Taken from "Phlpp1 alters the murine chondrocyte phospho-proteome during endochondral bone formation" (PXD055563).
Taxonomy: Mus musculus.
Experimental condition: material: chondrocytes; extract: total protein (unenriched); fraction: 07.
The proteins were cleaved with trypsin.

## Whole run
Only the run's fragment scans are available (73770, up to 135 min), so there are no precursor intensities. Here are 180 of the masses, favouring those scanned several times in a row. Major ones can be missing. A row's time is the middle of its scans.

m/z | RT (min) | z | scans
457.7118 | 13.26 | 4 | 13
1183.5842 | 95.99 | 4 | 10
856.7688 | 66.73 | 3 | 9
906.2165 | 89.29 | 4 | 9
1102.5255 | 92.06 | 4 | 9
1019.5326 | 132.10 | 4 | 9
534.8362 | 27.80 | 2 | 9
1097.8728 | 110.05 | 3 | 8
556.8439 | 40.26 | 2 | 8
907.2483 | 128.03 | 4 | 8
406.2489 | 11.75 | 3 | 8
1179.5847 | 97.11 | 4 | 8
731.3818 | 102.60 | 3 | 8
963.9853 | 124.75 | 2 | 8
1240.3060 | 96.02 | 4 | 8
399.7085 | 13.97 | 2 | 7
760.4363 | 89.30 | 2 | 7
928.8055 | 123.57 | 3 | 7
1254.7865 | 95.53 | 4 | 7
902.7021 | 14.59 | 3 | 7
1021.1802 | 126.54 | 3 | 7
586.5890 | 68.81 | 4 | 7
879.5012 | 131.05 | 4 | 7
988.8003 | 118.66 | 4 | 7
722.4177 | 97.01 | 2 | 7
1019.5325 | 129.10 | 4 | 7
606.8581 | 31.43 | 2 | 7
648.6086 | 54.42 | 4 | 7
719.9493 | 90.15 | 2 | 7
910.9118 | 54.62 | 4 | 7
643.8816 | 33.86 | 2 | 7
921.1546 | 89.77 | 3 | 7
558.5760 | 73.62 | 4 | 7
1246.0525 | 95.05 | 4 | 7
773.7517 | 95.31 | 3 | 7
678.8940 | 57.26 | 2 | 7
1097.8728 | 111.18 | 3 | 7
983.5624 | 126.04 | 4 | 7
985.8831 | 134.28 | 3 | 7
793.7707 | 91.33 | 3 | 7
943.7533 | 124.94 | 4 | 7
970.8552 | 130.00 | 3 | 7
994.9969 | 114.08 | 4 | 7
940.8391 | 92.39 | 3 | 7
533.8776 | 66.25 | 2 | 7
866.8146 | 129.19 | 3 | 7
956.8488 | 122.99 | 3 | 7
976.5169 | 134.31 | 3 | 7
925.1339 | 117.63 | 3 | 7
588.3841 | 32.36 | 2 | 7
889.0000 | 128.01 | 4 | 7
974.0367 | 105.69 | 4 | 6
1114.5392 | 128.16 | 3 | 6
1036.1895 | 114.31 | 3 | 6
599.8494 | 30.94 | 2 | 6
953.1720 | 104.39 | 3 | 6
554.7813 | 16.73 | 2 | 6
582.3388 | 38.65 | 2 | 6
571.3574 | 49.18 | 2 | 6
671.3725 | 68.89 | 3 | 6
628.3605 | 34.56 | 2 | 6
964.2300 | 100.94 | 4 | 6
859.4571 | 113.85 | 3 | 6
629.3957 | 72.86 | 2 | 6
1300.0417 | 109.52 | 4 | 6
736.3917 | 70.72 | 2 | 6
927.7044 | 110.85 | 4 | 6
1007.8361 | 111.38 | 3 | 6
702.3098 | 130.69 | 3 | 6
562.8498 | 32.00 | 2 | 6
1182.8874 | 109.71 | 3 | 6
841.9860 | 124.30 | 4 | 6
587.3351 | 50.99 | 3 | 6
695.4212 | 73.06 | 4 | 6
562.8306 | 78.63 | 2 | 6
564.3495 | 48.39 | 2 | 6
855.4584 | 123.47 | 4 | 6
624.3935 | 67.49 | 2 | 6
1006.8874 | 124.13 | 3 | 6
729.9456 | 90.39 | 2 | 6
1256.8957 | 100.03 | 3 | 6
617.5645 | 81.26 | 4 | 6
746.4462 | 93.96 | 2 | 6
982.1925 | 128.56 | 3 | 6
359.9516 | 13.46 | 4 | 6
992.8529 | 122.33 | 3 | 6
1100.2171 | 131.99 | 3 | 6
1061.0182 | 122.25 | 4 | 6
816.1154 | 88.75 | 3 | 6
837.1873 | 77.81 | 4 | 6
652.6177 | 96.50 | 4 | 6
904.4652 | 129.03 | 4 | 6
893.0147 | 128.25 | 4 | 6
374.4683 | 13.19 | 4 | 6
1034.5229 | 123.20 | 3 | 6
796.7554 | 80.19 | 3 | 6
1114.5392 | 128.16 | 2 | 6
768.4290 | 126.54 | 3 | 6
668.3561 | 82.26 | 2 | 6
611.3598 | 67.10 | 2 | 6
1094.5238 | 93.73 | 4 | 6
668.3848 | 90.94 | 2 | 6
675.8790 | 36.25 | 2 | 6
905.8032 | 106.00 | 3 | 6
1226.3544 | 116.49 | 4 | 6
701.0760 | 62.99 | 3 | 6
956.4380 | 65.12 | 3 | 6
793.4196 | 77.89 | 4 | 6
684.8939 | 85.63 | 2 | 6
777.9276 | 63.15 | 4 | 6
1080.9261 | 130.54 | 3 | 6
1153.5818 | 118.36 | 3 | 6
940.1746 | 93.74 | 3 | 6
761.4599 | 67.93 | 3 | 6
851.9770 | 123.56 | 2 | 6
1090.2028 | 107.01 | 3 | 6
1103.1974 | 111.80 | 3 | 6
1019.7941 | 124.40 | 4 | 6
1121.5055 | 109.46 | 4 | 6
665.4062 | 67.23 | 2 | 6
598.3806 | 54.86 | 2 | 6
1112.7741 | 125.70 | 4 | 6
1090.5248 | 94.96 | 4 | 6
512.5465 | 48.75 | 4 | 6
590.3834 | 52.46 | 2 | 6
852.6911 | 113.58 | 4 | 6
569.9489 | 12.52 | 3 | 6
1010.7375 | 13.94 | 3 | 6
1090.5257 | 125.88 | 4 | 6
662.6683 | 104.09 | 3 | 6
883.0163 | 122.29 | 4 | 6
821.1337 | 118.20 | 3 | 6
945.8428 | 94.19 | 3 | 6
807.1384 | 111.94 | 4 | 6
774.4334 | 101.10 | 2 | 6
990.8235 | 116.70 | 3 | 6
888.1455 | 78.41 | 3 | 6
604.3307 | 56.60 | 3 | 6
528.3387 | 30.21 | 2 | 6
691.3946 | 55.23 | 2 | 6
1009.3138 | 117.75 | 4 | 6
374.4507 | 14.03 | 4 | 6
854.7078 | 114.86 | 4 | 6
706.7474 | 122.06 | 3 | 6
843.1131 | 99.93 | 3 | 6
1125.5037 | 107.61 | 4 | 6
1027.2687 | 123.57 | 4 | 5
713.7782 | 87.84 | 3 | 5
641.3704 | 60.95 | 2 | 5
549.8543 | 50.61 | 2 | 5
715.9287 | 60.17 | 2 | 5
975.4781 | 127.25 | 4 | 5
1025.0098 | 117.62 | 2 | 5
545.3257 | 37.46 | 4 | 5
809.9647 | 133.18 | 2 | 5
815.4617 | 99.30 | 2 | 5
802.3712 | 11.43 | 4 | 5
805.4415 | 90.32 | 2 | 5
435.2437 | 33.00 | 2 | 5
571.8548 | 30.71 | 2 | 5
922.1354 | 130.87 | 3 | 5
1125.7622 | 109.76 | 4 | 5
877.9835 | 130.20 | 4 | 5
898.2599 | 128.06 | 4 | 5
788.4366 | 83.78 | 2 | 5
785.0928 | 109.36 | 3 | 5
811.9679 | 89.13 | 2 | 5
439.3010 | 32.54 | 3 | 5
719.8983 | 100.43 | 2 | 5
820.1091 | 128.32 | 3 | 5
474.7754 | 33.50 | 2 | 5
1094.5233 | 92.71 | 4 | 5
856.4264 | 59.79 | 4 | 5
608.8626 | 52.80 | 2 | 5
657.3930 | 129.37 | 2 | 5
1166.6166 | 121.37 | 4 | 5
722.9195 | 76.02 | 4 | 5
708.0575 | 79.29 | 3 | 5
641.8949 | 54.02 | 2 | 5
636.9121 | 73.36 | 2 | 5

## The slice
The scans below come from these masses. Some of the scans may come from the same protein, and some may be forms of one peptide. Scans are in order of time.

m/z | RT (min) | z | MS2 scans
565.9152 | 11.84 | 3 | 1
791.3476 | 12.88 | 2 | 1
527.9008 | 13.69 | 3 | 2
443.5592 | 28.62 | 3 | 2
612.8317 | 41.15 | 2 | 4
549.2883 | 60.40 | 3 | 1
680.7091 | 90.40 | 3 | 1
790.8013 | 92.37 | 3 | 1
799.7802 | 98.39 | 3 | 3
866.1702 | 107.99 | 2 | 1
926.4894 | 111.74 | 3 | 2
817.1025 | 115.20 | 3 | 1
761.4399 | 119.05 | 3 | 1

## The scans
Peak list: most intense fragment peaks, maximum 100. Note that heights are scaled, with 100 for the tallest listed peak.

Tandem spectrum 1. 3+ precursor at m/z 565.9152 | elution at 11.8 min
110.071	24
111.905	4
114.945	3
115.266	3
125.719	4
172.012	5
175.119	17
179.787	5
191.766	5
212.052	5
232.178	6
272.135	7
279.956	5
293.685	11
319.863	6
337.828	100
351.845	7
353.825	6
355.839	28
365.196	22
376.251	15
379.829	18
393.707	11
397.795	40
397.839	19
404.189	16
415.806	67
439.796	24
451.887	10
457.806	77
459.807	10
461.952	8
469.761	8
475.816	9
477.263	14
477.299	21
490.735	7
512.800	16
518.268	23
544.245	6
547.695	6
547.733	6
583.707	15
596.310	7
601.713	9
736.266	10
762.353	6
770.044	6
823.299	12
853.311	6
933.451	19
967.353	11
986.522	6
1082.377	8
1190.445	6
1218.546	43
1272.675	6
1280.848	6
Peak identities: 404.19 (y(3)); 736.27 (y(6)); 823.30 (y(7)); 967.35 (y(9)); 1082.38 (y(10)); 376.25 (b(1)); 477.30 (b(2)); 365.20 (b(4)²⁺); 393.71 (b(5)²⁺); 272.14 (y(2)-NH3); 601.71 (y(11)-NH3²⁺); 110.07 (imm H)
Candidate peptides:
  (+304.21)-ATHDGSSC(+57.02)GDDRN | high

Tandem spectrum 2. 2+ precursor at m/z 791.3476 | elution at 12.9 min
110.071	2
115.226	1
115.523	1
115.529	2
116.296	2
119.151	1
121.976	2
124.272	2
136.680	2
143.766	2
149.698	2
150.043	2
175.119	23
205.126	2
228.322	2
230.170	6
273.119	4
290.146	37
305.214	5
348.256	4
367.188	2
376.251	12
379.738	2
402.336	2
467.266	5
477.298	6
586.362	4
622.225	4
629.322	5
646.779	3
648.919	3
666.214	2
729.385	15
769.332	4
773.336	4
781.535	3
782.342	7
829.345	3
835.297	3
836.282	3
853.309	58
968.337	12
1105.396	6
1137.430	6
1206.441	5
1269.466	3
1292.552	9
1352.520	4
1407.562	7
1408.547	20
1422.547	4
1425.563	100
Against scan 1, this peptide measures about 114.04 Da lighter. Recurring here: scan 1's b(1) and b(2). Shifted by that mass: that scan's y(3) to 290.15 (y(2) here), y(6) to 622.23 (y(5) here), y(9) to 853.31 (y(8) here), y(10) to 968.34 (y(9) here).
Peak identities: 175.12 (y(1)); 290.15 (y(2)); 622.23 (y(5)); 853.31 (y(8)); 968.34 (y(9)); 1105.40 (y(10)); 1206.44 (y(11)); 376.25 (b(1)); 477.30 (b(2)); 729.39 (b(4)); 1292.55 (b(10)); 646.78 (b(10)²⁺); 273.12 (y(2)-NH3); 835.30 (y(8)-H2O); 836.28 (y(8)-NH3); 348.26 (a(1)); 586.36 (a(3)); 782.34 (parent-H2O²⁺); 110.07 (imm H); 305.21 (whole tag)
Candidate peptides:
  (+304.21)-ATHDGSSC(+57.02)GDDR | high

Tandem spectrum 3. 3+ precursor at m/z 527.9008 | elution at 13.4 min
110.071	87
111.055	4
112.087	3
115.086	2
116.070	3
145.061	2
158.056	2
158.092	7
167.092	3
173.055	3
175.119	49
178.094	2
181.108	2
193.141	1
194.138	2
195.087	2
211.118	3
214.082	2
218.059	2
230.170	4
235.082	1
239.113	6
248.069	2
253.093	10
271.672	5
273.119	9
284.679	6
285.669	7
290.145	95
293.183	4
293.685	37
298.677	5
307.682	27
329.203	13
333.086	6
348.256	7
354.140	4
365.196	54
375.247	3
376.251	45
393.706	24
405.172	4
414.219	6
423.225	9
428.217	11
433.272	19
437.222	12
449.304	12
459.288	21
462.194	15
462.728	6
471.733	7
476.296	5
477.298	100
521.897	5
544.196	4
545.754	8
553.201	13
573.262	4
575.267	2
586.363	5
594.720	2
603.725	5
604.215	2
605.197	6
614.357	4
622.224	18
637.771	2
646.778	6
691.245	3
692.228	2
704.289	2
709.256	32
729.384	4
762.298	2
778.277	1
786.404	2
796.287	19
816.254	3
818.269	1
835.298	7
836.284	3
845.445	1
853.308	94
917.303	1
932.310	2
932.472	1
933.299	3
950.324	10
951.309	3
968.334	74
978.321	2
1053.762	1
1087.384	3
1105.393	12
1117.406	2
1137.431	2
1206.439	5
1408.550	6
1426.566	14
Same neutral mass as scan 2, at another charge. Shared peaks include scan 2's b(10)²⁺, y(1), y(2), y(5), y(8), y(9), y(10) and y(11).
Peak identities: 175.12 (y(1)); 290.15 (y(2)); 405.17 (y(3)); 462.19 (y(4)); 622.22 (y(5)); 709.26 (y(6)); 796.29 (y(7)); 853.31 (y(8)); 968.33 (y(9)); 1105.39 (y(10)); 553.20 (y(10)²⁺); 1206.44 (y(11)); 603.73 (y(11)²⁺); 376.25 (b(1)); 477.30 (b(2)); 614.36 (b(3)); 307.68 (b(3)²⁺); 729.38 (b(4)); 365.20 (b(4)²⁺); 786.40 (b(5)); 393.71 (b(5)²⁺); 437.22 (b(6)²⁺); 646.78 (b(10)²⁺); 704.29 (b(11)²⁺); 158.09 (y(1)-NH3); 273.12 (y(2)-NH3); 604.22 (y(5)-H2O); 605.20 (y(5)-NH3); 691.25 (y(6)-H2O); 692.23 (y(6)-NH3); 778.28 (y(7)-H2O); 835.30 (y(8)-H2O); 836.28 (y(8)-NH3); 950.32 (y(9)-H2O); 951.31 (y(9)-NH3); 1087.38 (y(10)-H2O); 544.20 (y(10)-H2O²⁺); 594.72 (y(11)-H2O²⁺); 459.29 (b(2)-H2O); 298.68 (b(3)-H2O²⁺); 428.22 (b(6)-H2O²⁺); 471.73 (b(7)-H2O²⁺); 637.77 (b(10)-H2O²⁺); 348.26 (a(1)); 449.30 (a(2)); 586.36 (a(3)); 521.90 (parent-H2O³⁺); 145.06 (internal-GS); 173.06 (internal-DG); 211.12 (internal-TH-CO); 218.06 (internal-C(+57.02)G); 239.11 (internal-TH); 248.07 (internal-SC(+57.02)); 253.09 (internal-HD); 333.09 (internal-C(+57.02)GD); 354.14 (internal-THD); 110.07 (imm H); 112.09 (imm R-NH3)
Candidate peptides:
  (+304.21)-ATHDGSSC(+57.02)GDDR | high

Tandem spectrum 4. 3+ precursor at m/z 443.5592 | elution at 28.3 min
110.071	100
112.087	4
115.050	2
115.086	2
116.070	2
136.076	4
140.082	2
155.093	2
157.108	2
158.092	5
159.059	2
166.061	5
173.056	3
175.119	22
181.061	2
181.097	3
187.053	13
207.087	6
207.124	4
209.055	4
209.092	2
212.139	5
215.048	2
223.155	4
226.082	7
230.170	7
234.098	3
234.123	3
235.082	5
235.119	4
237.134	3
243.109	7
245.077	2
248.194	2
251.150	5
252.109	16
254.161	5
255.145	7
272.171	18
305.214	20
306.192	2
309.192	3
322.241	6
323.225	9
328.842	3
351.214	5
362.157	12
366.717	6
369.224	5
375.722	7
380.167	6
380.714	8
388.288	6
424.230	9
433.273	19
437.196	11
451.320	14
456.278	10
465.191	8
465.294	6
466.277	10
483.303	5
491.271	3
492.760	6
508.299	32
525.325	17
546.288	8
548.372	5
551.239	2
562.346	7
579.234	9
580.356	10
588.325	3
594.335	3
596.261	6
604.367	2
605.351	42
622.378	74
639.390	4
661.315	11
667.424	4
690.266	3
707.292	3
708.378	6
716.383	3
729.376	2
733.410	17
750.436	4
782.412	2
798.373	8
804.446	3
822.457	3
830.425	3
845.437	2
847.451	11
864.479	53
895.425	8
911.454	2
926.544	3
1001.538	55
Peak identities: nothing assigned
Candidate peptides: no peptide assigned

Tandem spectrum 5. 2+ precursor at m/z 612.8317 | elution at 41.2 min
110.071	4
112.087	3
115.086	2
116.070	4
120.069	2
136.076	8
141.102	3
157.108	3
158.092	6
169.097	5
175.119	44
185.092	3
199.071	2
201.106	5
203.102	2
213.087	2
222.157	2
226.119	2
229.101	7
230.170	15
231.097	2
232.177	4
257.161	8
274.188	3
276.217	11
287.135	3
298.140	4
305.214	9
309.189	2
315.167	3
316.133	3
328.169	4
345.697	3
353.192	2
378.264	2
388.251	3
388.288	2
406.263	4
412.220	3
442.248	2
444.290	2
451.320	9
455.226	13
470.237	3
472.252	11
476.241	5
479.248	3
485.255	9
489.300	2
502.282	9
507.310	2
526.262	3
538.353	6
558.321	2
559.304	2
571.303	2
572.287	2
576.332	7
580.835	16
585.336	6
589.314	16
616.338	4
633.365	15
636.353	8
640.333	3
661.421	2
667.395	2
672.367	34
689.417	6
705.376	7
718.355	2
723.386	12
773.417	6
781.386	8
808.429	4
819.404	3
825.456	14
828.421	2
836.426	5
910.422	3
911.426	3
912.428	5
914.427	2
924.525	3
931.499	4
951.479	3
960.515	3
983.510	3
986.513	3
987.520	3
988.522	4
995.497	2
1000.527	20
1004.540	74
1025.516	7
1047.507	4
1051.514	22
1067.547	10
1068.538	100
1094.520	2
Peak identities: 175.12 (y(1)); 274.19 (y(2)); 502.28 (y(4)); 589.31 (y(5)); 718.36 (y(6)); 819.40 (y(7)); 406.26 (b(1)); 507.31 (b(2)); 636.35 (b(3)); 723.39 (b(4)); 951.48 (b(6)); 157.11 (y(1)-H2O); 158.09 (y(1)-NH3); 257.16 (y(2)-NH3); 485.26 (y(4)-NH3); 571.30 (y(5)-H2O); 572.29 (y(5)-NH3); 489.30 (b(2)-H2O); 705.38 (b(4)-H2O); 378.26 (a(1)); 112.09 (imm R-NH3); 305.21 (whole tag)
Candidate peptides:
  (+304.21)-TTESPMVR | high

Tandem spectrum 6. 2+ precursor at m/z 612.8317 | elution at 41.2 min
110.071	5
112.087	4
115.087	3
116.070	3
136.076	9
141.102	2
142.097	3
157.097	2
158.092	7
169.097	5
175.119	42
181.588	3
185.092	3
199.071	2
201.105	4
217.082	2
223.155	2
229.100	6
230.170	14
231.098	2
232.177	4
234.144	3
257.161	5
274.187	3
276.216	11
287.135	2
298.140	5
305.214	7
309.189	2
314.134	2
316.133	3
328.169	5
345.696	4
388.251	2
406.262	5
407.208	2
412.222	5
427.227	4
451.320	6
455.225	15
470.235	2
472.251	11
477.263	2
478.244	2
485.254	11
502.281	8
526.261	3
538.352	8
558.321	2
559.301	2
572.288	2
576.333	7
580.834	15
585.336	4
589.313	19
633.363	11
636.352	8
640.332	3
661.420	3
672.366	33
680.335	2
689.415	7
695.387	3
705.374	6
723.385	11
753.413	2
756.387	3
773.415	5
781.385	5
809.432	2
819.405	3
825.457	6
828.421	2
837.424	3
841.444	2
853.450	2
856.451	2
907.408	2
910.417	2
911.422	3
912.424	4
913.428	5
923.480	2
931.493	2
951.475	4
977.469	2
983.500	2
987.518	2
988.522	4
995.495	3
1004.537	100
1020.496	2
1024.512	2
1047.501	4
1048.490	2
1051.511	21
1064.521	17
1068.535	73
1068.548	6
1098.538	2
The same precursor as scan 5 and at about the same time. Shared peaks include scan 5's b(3), b(4), b(6), y(1), y(2), y(4), y(5) and y(7).
Peak identities: 175.12 (y(1)); 274.19 (y(2)); 502.28 (y(4)); 589.31 (y(5)); 819.41 (y(7)); 406.26 (b(1)); 636.35 (b(3)); 723.39 (b(4)); 951.48 (b(6)); 158.09 (y(1)-NH3); 257.16 (y(2)-NH3); 485.25 (y(4)-NH3); 572.29 (y(5)-NH3); 705.37 (b(4)-H2O); 695.39 (a(4)); 923.48 (a(6)); 112.09 (imm R-NH3); 305.21 (whole tag)
Candidate peptides:
  (+304.21)-TTESPMVR | fairly high

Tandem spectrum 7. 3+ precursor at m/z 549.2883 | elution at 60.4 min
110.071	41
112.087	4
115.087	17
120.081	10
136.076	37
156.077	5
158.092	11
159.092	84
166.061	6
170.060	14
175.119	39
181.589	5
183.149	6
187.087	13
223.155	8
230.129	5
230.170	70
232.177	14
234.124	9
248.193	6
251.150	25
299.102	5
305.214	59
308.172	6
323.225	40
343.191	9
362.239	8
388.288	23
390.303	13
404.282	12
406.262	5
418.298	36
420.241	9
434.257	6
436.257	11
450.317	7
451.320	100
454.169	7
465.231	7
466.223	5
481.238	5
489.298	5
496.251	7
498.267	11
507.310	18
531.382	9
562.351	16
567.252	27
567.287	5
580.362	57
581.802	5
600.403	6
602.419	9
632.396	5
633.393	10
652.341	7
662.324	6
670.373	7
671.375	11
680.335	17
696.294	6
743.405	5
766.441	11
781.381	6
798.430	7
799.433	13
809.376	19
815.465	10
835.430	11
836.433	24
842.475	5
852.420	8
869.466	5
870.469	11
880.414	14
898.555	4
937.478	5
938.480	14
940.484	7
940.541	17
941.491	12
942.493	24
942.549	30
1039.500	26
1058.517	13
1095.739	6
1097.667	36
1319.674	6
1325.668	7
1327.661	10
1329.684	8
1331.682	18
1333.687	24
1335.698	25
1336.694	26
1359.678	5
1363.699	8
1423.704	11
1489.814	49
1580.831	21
Peak identities: 451.32 (y(1)); 580.36 (y(2)); 766.44 (y(3)); 251.15 (b(2)); 308.17 (b(3)); 567.25 (b(6)); 680.34 (b(7)); 809.38 (b(8)); 880.41 (b(9)); 562.35 (y(2)-H2O); 662.32 (b(7)-H2O); 223.16 (a(2)); 652.34 (a(7)); 781.38 (a(8)); 852.42 (a(9)); 110.07 (imm H); 159.09 (imm W); 305.21 (whole tag)
Candidate peptides:
  LHGSGDLEAWEK(+304.21) | high

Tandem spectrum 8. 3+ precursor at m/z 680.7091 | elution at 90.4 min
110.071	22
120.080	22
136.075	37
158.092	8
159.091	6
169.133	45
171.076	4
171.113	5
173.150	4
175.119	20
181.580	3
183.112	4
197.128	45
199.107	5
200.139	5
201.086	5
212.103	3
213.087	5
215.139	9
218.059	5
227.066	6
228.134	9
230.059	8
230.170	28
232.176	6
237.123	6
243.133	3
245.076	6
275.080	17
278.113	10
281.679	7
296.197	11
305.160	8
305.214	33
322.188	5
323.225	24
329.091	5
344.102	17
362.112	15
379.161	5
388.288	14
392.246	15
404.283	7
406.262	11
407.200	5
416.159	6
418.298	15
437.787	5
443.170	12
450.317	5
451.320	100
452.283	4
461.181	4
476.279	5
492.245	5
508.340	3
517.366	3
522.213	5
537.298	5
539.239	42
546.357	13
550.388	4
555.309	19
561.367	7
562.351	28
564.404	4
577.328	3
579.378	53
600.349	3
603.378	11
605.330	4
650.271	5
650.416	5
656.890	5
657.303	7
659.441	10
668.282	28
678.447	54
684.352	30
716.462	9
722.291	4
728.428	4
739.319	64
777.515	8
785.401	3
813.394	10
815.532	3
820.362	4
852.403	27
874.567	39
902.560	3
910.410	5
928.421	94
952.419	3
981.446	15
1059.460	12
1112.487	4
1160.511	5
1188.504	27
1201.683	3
Peak identities: 451.32 (y(1)); 579.38 (y(2)); 678.45 (y(3)); 777.52 (y(4)); 874.57 (y(5)); 437.79 (y(5)²⁺); 275.08 (b(2)); 362.11 (b(3)); 461.18 (b(4)); 952.42 (b(8)); 561.37 (y(2)-H2O); 562.35 (y(2)-NH3); 281.68 (y(2)-NH3²⁺); 344.10 (b(3)-H2O); 443.17 (b(4)-H2O); 657.30 (b(6)-H2O); 820.36 (b(7)-H2O); 296.20 (internal-PVV); 379.16 (internal-TYN); 492.25 (internal-LTYN); 136.08 (imm Y); 305.21 (whole tag)
Candidate peptides:
  C(+57.02)NSVLTYNLTPVVQK(+304.21) | high

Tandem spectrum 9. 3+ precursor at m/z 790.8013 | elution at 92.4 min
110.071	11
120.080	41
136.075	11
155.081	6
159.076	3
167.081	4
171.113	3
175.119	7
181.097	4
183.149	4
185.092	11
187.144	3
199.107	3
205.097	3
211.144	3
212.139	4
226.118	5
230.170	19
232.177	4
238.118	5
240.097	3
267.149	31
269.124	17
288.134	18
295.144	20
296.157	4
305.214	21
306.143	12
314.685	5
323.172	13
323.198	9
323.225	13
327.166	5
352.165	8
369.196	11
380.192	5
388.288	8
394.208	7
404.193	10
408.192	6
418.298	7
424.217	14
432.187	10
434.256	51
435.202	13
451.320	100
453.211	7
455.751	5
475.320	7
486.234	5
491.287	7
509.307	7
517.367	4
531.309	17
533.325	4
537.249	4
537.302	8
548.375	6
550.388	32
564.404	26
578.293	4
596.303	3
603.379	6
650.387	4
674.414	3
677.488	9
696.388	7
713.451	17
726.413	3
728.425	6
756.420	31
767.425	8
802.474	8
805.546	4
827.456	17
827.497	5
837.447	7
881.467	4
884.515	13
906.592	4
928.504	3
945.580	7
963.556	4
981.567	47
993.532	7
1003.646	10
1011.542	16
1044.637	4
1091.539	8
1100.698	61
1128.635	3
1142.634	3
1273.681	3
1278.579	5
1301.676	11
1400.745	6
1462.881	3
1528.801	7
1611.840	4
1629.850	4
Peak identities: 451.32 (y(1)); 564.40 (y(2)); 677.49 (y(3)); 805.55 (y(4)); 906.59 (y(5)); 1003.65 (y(6)); 1100.70 (y(7)); 434.26 (b(1)); 531.31 (b(2)); 756.42 (b(4)); 827.46 (b(5)); 928.50 (b(6)); 1142.63 (b(8)); 1011.54 (b(7)-H2O); 728.43 (a(4)); 323.17 (internal-PPQ); 327.17 (internal-PTQ); 394.21 (internal-PPQA); 424.22 (internal-QPPT); 537.30 (internal-PPTQI); 596.30 (internal-PPQATT); 650.39 (internal-PPTQIL); 305.21 (whole tag)
Candidate peptides:
  (+304.21)-EPPQATTLQPPTQILK(+304.21) | high

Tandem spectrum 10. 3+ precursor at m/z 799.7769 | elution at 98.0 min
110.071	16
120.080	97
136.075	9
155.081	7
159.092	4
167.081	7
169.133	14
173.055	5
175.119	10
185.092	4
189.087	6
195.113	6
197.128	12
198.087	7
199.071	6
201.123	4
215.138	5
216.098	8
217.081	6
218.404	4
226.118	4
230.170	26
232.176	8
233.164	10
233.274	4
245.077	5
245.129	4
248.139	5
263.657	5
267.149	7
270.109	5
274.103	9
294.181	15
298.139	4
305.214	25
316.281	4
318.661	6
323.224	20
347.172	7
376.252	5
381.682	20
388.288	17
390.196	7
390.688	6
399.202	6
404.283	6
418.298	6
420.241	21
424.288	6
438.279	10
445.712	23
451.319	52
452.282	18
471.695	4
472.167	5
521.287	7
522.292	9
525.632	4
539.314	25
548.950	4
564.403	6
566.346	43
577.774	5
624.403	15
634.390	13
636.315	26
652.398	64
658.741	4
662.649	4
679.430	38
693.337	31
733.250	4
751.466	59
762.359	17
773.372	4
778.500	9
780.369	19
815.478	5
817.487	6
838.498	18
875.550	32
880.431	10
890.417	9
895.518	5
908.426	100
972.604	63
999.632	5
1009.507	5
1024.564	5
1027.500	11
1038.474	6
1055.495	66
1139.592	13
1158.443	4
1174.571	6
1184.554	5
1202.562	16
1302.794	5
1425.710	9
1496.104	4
Peak identities: 451.32 (y(1)); 566.35 (y(2)); 679.43 (y(3)); 778.50 (y(4)); 875.55 (y(5)); 438.28 (y(5)²⁺); 972.60 (y(6)); 452.28 (b(1)); 539.31 (b(2)); 652.40 (b(3)); 751.47 (b(4)); 838.50 (b(5)); 895.52 (b(6)); 1024.56 (b(7)); 1139.59 (b(8)); 1425.71 (b(11)); 634.39 (b(3)-H2O); 424.29 (a(1)); 624.40 (a(3)); 169.13 (internal-PV-CO); 189.09 (internal-DT-CO); 195.11 (internal-PP); 197.13 (internal-PV); 199.07 (internal-DT-H2O); 201.12 (internal-SL); 217.08 (internal-DT); 245.08 (internal-ED); 274.10 (internal-SGE); 294.18 (internal-PPV); 522.29 (internal-PPVID); 120.08 (imm F); 305.21 (whole tag)
Candidate peptides:
  (+304.21)-FSLVSGEDTANPPVIDK(+304.21) | high

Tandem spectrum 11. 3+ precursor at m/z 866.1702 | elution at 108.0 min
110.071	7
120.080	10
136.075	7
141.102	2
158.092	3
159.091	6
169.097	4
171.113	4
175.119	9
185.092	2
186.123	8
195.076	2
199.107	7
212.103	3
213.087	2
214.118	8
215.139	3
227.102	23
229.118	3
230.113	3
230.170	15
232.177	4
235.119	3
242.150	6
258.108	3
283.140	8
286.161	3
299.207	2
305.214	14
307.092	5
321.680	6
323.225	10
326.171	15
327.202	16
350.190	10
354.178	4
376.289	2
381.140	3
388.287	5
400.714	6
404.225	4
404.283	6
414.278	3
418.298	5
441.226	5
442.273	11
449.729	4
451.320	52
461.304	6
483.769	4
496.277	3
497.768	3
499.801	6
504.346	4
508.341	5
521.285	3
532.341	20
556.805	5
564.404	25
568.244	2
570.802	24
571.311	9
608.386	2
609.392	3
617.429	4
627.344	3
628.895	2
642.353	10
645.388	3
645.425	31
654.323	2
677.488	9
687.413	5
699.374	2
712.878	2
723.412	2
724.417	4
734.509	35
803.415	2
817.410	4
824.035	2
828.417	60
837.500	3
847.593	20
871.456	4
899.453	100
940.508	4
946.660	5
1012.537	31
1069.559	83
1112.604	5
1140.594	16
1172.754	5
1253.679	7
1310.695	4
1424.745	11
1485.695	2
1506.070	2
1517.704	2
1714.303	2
Peak identities: 451.32 (y(1)); 564.40 (y(2)); 677.49 (y(3)); 734.51 (y(4)); 847.59 (y(5)); 946.66 (y(6)); 1172.75 (y(8)); 442.27 (b(1)); 571.31 (b(2)); 286.16 (b(2)²⁺); 642.35 (b(3)); 321.68 (b(3)²⁺); 699.37 (b(4)); 350.19 (b(4)²⁺); 828.42 (b(5)); 899.45 (b(6)); 1012.54 (b(7)); 1069.56 (b(8)); 1140.59 (b(9)); 570.80 (b(9)²⁺); 1253.68 (b(10)); 627.34 (b(10)²⁺); 1310.70 (b(11)); 1424.75 (b(12)); 712.88 (b(12)²⁺); 441.23 (b(6)-H2O²⁺); 497.77 (b(7)-H2O²⁺); 817.41 (b(14)-NH3²⁺); 414.28 (a(1)); 871.46 (a(6)); 1112.60 (a(9)); 171.11 (internal-LG); 199.11 (internal-PE-CO); 212.10 (internal-NP); 227.10 (internal-PE); 229.12 (internal-EV); 242.15 (internal-ALG); 258.11 (internal-EAG); 326.17 (internal-PEV); 496.28 (internal-PEVLG); 110.07 (imm H); 305.21 (whole tag)
Candidate peptides:
  (+304.21)-HEAGEALGAIGNPEVLGLLK(+304.21) | high

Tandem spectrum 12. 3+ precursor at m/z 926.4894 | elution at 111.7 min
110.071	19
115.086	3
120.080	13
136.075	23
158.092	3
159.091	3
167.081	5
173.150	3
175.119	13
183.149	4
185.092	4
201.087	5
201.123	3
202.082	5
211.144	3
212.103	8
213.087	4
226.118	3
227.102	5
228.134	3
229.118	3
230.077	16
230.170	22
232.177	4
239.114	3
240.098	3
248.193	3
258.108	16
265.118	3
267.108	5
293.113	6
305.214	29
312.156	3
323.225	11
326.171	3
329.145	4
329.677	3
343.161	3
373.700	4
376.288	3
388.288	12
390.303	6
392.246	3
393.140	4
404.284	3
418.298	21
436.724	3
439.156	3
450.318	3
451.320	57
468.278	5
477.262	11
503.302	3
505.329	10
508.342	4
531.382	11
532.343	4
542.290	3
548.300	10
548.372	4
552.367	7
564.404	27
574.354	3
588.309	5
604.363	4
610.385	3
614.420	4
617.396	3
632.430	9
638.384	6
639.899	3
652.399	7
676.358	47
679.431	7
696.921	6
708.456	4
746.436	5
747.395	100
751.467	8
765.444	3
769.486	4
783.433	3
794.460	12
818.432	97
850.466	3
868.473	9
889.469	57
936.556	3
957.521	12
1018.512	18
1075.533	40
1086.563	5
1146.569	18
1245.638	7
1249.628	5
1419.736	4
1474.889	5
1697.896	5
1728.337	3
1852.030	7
Peak identities: 451.32 (y(1)); 564.40 (y(2)); 679.43 (y(3)); 794.46 (y(4)); 957.52 (y(5)); 1086.56 (y(6)); 1249.63 (y(7)); 1419.74 (y(9)); 477.26 (b(2)); 548.30 (b(3)); 676.36 (b(4)); 747.40 (b(5)); 818.43 (b(6)); 889.47 (b(7)); 1018.51 (b(8)); 1075.53 (b(9)); 1146.57 (b(10)); 1245.64 (b(11)); 201.09 (internal-AE); 201.12 (internal-DL-CO); 228.13 (internal-GAV); 229.12 (internal-DL); 240.10 (internal-AEG-H2O); 258.11 (internal-AEG); 265.12 (internal-YE-CO); 293.11 (internal-YE); 329.15 (internal-AAEG); 343.16 (internal-AAAE); 136.08 (imm Y); 305.21 (whole tag)
Candidate peptides:
  (+304.21)-GDAQAAAEGAVLGLYEYDDLK(+304.21) | high

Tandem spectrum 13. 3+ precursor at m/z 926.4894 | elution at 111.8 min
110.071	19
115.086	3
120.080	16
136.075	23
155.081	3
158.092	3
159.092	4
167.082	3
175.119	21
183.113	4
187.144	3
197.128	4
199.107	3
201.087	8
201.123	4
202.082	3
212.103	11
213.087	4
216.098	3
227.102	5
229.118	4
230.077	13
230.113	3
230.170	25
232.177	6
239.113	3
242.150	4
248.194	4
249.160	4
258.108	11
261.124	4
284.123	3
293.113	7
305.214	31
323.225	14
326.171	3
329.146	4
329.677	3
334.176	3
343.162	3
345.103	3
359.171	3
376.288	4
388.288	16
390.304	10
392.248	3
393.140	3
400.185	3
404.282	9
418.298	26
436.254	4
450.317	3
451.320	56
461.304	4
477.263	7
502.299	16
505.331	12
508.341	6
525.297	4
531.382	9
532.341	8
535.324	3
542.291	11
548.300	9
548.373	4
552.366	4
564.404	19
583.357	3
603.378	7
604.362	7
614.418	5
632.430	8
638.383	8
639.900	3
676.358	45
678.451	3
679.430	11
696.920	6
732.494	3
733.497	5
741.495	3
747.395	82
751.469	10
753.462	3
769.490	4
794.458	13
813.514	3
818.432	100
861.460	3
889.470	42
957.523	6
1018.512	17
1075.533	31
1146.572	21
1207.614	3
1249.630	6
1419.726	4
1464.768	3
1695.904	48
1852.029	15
The same precursor as scan 12 and at about the same time. The peaks in common include scan 12's b(10), y(1), y(2), y(3), y(4), y(5), y(7) and y(9).
Peak identities: 451.32 (y(1)); 564.40 (y(2)); 679.43 (y(3)); 794.46 (y(4)); 957.52 (y(5)); 1249.63 (y(7)); 1419.73 (y(9)); 477.26 (b(2)); 548.30 (b(3)); 676.36 (b(4)); 747.40 (b(5)); 818.43 (b(6)); 889.47 (b(7)); 1018.51 (b(8)); 1075.53 (b(9)); 1146.57 (b(10)); 201.09 (internal-AE); 201.12 (internal-DL-CO); 229.12 (internal-DL); 258.11 (internal-AEG); 293.11 (internal-YE); 329.15 (internal-AAEG); 334.18 (internal-GLY); 343.16 (internal-AAAE); 136.08 (imm Y); 305.21 (whole tag)
Candidate peptides:
  (+304.21)-GDAQAAAEGAVLGLYEYDDLK(+304.21) | high

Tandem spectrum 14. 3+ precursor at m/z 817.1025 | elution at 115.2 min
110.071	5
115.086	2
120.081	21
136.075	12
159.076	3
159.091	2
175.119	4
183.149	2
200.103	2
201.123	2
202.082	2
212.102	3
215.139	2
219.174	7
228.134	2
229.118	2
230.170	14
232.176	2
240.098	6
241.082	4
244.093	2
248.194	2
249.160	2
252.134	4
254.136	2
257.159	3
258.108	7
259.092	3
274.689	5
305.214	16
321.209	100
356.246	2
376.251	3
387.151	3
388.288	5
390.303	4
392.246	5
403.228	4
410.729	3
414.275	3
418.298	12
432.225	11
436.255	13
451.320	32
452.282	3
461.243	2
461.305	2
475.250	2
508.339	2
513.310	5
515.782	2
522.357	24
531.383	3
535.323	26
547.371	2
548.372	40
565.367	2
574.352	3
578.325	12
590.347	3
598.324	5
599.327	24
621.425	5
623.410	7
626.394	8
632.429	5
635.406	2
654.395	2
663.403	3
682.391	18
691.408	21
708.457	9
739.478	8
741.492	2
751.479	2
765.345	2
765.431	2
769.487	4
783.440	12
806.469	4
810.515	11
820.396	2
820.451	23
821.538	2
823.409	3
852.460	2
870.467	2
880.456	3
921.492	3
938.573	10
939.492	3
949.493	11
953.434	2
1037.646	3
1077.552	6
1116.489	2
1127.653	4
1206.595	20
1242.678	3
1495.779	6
Peak identities: 451.32 (y(1)); 522.36 (y(2)); 621.43 (y(3)); 708.46 (y(4)); 821.54 (y(5)); 392.25 (b(1)); 578.33 (b(2)); 691.41 (b(3)); 820.45 (b(4)); 949.49 (b(5)); 1077.55 (b(6)); 1206.60 (b(7)); 387.15 (internal-EEQ); 120.08 (imm F); 159.09 (imm W); 305.21 (whole tag)
Candidate peptides:
  (+304.21)-SWIEEQEMGSFLSVAK(+304.21) | high

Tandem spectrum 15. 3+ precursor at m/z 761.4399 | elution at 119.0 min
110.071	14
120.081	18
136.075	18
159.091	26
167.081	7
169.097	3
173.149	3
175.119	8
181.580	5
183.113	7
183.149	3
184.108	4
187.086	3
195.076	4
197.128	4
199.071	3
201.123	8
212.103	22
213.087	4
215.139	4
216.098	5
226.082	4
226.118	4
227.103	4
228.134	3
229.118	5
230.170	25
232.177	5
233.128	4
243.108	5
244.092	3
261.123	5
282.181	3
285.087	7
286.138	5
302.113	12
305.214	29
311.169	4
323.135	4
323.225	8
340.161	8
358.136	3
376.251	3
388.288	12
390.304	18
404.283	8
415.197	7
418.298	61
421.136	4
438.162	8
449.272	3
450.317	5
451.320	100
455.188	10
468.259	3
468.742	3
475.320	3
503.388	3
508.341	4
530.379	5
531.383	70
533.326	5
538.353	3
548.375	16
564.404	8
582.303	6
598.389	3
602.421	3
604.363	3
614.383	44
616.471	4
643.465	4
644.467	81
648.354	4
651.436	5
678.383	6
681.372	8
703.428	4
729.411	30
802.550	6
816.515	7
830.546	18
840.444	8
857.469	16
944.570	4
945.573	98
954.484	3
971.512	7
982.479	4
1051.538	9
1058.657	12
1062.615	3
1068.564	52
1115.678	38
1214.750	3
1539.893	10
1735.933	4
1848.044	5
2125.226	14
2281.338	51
Peak identities: 451.32 (y(1)); 614.38 (y(2)); 729.41 (y(3)); 857.47 (y(4)); 971.51 (y(5)); 1068.56 (y(6)); 418.30 (b(1)); 531.38 (b(2)); 644.47 (b(3)); 830.55 (b(4)); 945.57 (b(5)); 1058.66 (b(6)); 1115.68 (b(7)); 1214.75 (b(8)); 840.44 (y(4)-NH3); 954.48 (y(5)-NH3); 1051.54 (y(6)-NH3); 390.30 (a(1)); 503.39 (a(2)); 616.47 (a(3)); 802.55 (a(4)); 184.11 (internal-PN-CO); 197.13 (internal-VP); 201.12 (internal-DI-CO); 212.10 (internal-PN); 216.10 (internal-QD-CO); 229.12 (internal-DI); 243.11 (internal-NQ); 244.09 (internal-QD); 286.14 (internal-DIG); 302.11 (internal-WD); 311.17 (internal-VPN); 340.16 (internal-PNQ); 358.14 (internal-NQD); 415.20 (internal-LWD); 455.19 (internal-PNQD); 136.08 (imm Y); 159.09 (imm W); 305.21 (whole tag)
Candidate peptides:
  (+304.21)-IILWDIGVPNQDYK(+304.21) | high

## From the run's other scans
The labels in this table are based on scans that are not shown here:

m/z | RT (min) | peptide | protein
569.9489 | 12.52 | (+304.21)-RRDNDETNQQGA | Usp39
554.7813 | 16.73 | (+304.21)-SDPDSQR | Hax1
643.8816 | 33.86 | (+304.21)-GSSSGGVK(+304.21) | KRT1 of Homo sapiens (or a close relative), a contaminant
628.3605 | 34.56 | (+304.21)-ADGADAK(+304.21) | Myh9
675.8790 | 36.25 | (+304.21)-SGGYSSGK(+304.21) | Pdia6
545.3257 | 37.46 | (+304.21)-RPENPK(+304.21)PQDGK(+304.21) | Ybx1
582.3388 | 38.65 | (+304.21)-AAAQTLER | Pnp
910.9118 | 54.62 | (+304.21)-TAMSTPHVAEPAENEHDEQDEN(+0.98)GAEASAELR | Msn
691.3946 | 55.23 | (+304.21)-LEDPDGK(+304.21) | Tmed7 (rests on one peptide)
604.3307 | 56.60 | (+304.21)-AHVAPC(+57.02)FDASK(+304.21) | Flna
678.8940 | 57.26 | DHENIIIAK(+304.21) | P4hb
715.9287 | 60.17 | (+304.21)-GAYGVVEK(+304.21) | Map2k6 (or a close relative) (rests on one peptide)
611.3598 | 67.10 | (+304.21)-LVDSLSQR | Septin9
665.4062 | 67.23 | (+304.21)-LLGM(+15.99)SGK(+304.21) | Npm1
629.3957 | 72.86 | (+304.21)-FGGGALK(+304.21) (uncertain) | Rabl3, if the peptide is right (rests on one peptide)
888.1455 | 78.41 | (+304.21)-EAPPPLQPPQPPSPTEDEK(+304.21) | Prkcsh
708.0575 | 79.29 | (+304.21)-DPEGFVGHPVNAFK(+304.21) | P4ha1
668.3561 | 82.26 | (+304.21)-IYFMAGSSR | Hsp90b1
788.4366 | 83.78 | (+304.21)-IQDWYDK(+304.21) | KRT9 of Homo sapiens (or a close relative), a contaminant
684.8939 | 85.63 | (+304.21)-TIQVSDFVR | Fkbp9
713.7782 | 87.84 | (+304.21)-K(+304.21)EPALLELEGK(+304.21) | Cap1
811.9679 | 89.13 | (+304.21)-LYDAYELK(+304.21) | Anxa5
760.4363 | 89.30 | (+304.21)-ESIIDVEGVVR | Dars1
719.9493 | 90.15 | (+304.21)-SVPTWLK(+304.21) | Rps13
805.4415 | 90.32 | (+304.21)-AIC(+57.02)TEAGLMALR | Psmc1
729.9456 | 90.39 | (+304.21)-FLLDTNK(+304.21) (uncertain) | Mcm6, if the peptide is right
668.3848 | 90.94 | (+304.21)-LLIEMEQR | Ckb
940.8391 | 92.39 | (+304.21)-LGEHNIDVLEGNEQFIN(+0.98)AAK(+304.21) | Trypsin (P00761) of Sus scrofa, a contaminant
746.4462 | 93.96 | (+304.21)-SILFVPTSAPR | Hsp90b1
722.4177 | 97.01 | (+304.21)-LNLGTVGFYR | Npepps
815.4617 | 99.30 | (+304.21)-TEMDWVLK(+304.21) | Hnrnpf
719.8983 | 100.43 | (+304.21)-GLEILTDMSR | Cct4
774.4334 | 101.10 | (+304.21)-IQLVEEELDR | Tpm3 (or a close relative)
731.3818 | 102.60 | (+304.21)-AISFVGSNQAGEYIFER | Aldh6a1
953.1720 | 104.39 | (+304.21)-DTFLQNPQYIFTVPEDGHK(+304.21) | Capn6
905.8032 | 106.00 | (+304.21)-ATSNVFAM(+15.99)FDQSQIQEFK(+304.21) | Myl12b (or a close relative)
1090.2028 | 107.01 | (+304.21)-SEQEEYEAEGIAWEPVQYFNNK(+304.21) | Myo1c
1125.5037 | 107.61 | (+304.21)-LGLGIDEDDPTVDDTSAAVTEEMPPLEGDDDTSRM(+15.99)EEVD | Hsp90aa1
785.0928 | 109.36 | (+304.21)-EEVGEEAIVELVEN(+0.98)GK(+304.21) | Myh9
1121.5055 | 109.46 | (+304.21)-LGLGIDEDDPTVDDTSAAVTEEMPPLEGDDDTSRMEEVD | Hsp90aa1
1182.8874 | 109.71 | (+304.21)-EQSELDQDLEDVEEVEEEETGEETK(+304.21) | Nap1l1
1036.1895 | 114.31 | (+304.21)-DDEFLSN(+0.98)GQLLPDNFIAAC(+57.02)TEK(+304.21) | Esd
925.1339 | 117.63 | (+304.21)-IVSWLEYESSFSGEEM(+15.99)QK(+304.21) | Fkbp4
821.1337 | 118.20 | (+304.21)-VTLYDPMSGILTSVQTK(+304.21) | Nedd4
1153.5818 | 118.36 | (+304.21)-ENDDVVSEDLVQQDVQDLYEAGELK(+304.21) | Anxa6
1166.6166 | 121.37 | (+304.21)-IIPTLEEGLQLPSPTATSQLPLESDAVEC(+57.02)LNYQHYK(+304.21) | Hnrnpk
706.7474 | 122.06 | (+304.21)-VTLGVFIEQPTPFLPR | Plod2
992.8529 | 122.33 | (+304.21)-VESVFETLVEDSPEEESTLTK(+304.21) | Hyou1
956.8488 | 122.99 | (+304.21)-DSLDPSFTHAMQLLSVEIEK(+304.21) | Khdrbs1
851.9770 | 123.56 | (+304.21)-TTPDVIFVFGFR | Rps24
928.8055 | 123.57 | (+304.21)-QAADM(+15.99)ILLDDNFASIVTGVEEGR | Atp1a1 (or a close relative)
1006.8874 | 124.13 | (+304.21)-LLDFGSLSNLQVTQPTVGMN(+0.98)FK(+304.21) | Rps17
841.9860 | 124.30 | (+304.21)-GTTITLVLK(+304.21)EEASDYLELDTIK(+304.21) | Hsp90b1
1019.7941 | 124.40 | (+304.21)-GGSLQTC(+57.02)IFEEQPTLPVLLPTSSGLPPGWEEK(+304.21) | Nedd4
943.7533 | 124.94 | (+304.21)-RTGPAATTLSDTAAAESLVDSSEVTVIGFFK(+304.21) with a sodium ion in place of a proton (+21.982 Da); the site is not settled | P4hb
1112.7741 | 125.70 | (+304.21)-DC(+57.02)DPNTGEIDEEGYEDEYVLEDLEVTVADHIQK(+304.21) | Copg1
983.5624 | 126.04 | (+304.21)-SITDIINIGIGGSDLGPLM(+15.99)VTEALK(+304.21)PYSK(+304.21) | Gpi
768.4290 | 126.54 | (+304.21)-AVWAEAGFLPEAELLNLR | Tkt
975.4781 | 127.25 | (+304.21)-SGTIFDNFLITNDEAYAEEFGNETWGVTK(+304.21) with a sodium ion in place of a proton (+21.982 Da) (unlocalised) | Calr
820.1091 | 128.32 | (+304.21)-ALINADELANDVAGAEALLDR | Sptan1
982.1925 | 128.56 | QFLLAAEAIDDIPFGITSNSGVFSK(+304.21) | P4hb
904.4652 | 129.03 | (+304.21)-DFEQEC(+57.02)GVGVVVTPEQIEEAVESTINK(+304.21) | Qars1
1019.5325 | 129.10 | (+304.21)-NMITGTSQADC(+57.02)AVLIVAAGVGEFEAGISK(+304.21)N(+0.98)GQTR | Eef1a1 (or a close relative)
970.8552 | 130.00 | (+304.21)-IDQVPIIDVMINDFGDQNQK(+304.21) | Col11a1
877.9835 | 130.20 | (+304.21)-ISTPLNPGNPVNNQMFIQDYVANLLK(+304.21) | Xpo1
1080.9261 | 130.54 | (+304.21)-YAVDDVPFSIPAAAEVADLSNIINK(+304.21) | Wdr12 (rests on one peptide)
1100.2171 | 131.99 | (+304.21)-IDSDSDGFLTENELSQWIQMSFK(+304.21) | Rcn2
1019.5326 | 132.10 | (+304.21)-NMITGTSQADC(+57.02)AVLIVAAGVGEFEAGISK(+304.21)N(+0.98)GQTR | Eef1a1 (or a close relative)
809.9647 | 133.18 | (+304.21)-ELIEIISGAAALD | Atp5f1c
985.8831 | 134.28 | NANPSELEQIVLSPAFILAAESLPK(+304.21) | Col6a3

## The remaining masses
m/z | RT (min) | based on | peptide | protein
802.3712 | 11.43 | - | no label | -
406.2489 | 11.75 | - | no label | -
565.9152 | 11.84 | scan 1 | (+304.21)-ATHDGSSC(+57.02)GDDRN | Lamp2
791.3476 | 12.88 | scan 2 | (+304.21)-ATHDGSSC(+57.02)GDDR | Lamp2
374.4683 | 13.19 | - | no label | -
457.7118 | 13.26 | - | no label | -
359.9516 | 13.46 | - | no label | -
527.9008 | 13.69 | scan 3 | (+304.21)-ATHDGSSC(+57.02)GDDR | Lamp2
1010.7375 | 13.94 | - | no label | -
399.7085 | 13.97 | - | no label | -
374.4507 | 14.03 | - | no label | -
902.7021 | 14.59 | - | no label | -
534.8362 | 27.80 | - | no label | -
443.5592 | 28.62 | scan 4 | no label | -
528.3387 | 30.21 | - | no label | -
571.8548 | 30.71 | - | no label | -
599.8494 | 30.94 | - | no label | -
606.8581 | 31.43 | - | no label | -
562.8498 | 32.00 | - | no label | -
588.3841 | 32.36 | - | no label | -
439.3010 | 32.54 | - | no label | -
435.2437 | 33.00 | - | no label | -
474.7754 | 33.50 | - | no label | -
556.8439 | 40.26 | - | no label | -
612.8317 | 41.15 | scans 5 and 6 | (+304.21)-TTESPMVR | Dohh
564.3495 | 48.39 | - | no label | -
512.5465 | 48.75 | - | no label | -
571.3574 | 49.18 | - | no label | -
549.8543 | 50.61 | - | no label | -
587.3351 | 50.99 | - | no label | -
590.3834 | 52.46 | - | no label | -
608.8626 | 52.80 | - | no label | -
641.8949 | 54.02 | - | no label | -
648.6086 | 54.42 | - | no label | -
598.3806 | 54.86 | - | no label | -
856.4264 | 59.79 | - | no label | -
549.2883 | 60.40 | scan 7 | LHGSGDLEAWEK(+304.21) | Lap3
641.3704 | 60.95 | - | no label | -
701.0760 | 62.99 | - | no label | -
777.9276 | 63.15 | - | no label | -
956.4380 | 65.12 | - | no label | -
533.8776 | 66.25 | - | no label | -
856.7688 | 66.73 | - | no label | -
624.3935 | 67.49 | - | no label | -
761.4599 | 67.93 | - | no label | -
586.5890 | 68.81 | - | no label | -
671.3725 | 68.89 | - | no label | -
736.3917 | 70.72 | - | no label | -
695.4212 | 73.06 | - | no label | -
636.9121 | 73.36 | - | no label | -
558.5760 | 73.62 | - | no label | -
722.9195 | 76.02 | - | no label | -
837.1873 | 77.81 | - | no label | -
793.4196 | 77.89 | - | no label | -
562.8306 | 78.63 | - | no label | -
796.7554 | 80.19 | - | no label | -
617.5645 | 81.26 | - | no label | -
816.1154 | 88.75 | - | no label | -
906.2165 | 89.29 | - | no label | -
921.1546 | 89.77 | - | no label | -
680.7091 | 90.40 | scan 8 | C(+57.02)NSVLTYNLTPVVQK(+304.21) | Lamp2
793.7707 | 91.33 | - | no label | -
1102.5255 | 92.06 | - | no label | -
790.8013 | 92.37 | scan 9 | (+304.21)-EPPQATTLQPPTQILK(+304.21) | LRWD1
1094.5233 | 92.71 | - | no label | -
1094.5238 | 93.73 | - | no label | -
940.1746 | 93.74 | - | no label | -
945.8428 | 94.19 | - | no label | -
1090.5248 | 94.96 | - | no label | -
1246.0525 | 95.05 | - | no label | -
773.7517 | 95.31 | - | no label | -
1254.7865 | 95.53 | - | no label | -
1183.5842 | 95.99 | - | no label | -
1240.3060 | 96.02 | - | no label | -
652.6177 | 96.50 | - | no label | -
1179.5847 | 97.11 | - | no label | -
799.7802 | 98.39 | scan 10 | (+304.21)-FSLVSGEDTANPPVIDK(+304.21) | Vps13c
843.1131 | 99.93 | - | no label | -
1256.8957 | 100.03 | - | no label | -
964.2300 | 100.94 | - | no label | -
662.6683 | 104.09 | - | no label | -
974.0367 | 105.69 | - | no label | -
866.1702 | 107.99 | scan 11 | (+304.21)-HEAGEALGAIGNPEVLGLLK(+304.21) | Dohh
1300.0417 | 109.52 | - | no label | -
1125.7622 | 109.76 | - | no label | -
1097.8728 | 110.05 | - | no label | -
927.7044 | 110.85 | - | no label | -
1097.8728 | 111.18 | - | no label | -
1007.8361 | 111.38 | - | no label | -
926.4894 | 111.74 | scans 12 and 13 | (+304.21)-GDAQAAAEGAVLGLYEYDDLK(+304.21) | Lap3
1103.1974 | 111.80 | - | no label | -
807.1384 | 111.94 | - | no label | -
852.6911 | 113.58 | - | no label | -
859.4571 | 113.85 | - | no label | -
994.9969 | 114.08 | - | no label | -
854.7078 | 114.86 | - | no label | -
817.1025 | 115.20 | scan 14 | (+304.21)-SWIEEQEMGSFLSVAK(+304.21) | Lap3
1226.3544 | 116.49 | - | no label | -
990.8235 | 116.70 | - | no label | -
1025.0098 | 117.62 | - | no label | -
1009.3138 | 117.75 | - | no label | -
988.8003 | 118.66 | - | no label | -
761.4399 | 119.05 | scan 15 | (+304.21)-IILWDIGVPNQDYK(+304.21) | LRWD1
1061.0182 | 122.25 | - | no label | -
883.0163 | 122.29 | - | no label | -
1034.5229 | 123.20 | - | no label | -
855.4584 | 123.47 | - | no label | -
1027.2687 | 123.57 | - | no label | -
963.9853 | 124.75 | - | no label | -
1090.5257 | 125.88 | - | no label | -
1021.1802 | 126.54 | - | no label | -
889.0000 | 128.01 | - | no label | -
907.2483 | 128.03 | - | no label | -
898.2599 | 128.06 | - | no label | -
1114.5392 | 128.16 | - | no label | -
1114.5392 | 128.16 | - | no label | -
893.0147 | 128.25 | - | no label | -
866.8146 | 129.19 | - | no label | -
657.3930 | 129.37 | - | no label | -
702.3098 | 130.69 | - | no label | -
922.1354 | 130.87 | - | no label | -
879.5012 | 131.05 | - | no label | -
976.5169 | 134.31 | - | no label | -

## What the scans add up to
- Scans 1, 2, 3 and 8: 3 peptides of Lysosome-associated membrane glycoprotein 2 (Lamp2, P17047). These scans cover residues 68-80 and 149-163 of its 415 residues.
- Scans 5, 6 and 11: 2 peptides of Deoxyhypusine hydroxylase (Dohh, Q99LN9). These scans cover residues 89-108 and 233-240 of its 302 residues.
- Scans 7, 12, 13 and 14: 3 peptides of Cytosol aminopeptidase (Lap3, Q9CPY7). These scans cover residues 146-166, 177-188 and 238-253 of its 519 residues.
- Scans 9 and 15: 2 peptides of Leucine-rich repeat and WD repeat-containing protein 1 (LRWD1, Q8BUI3). These scans cover residues 419-432 and 590-605 of its 648 residues.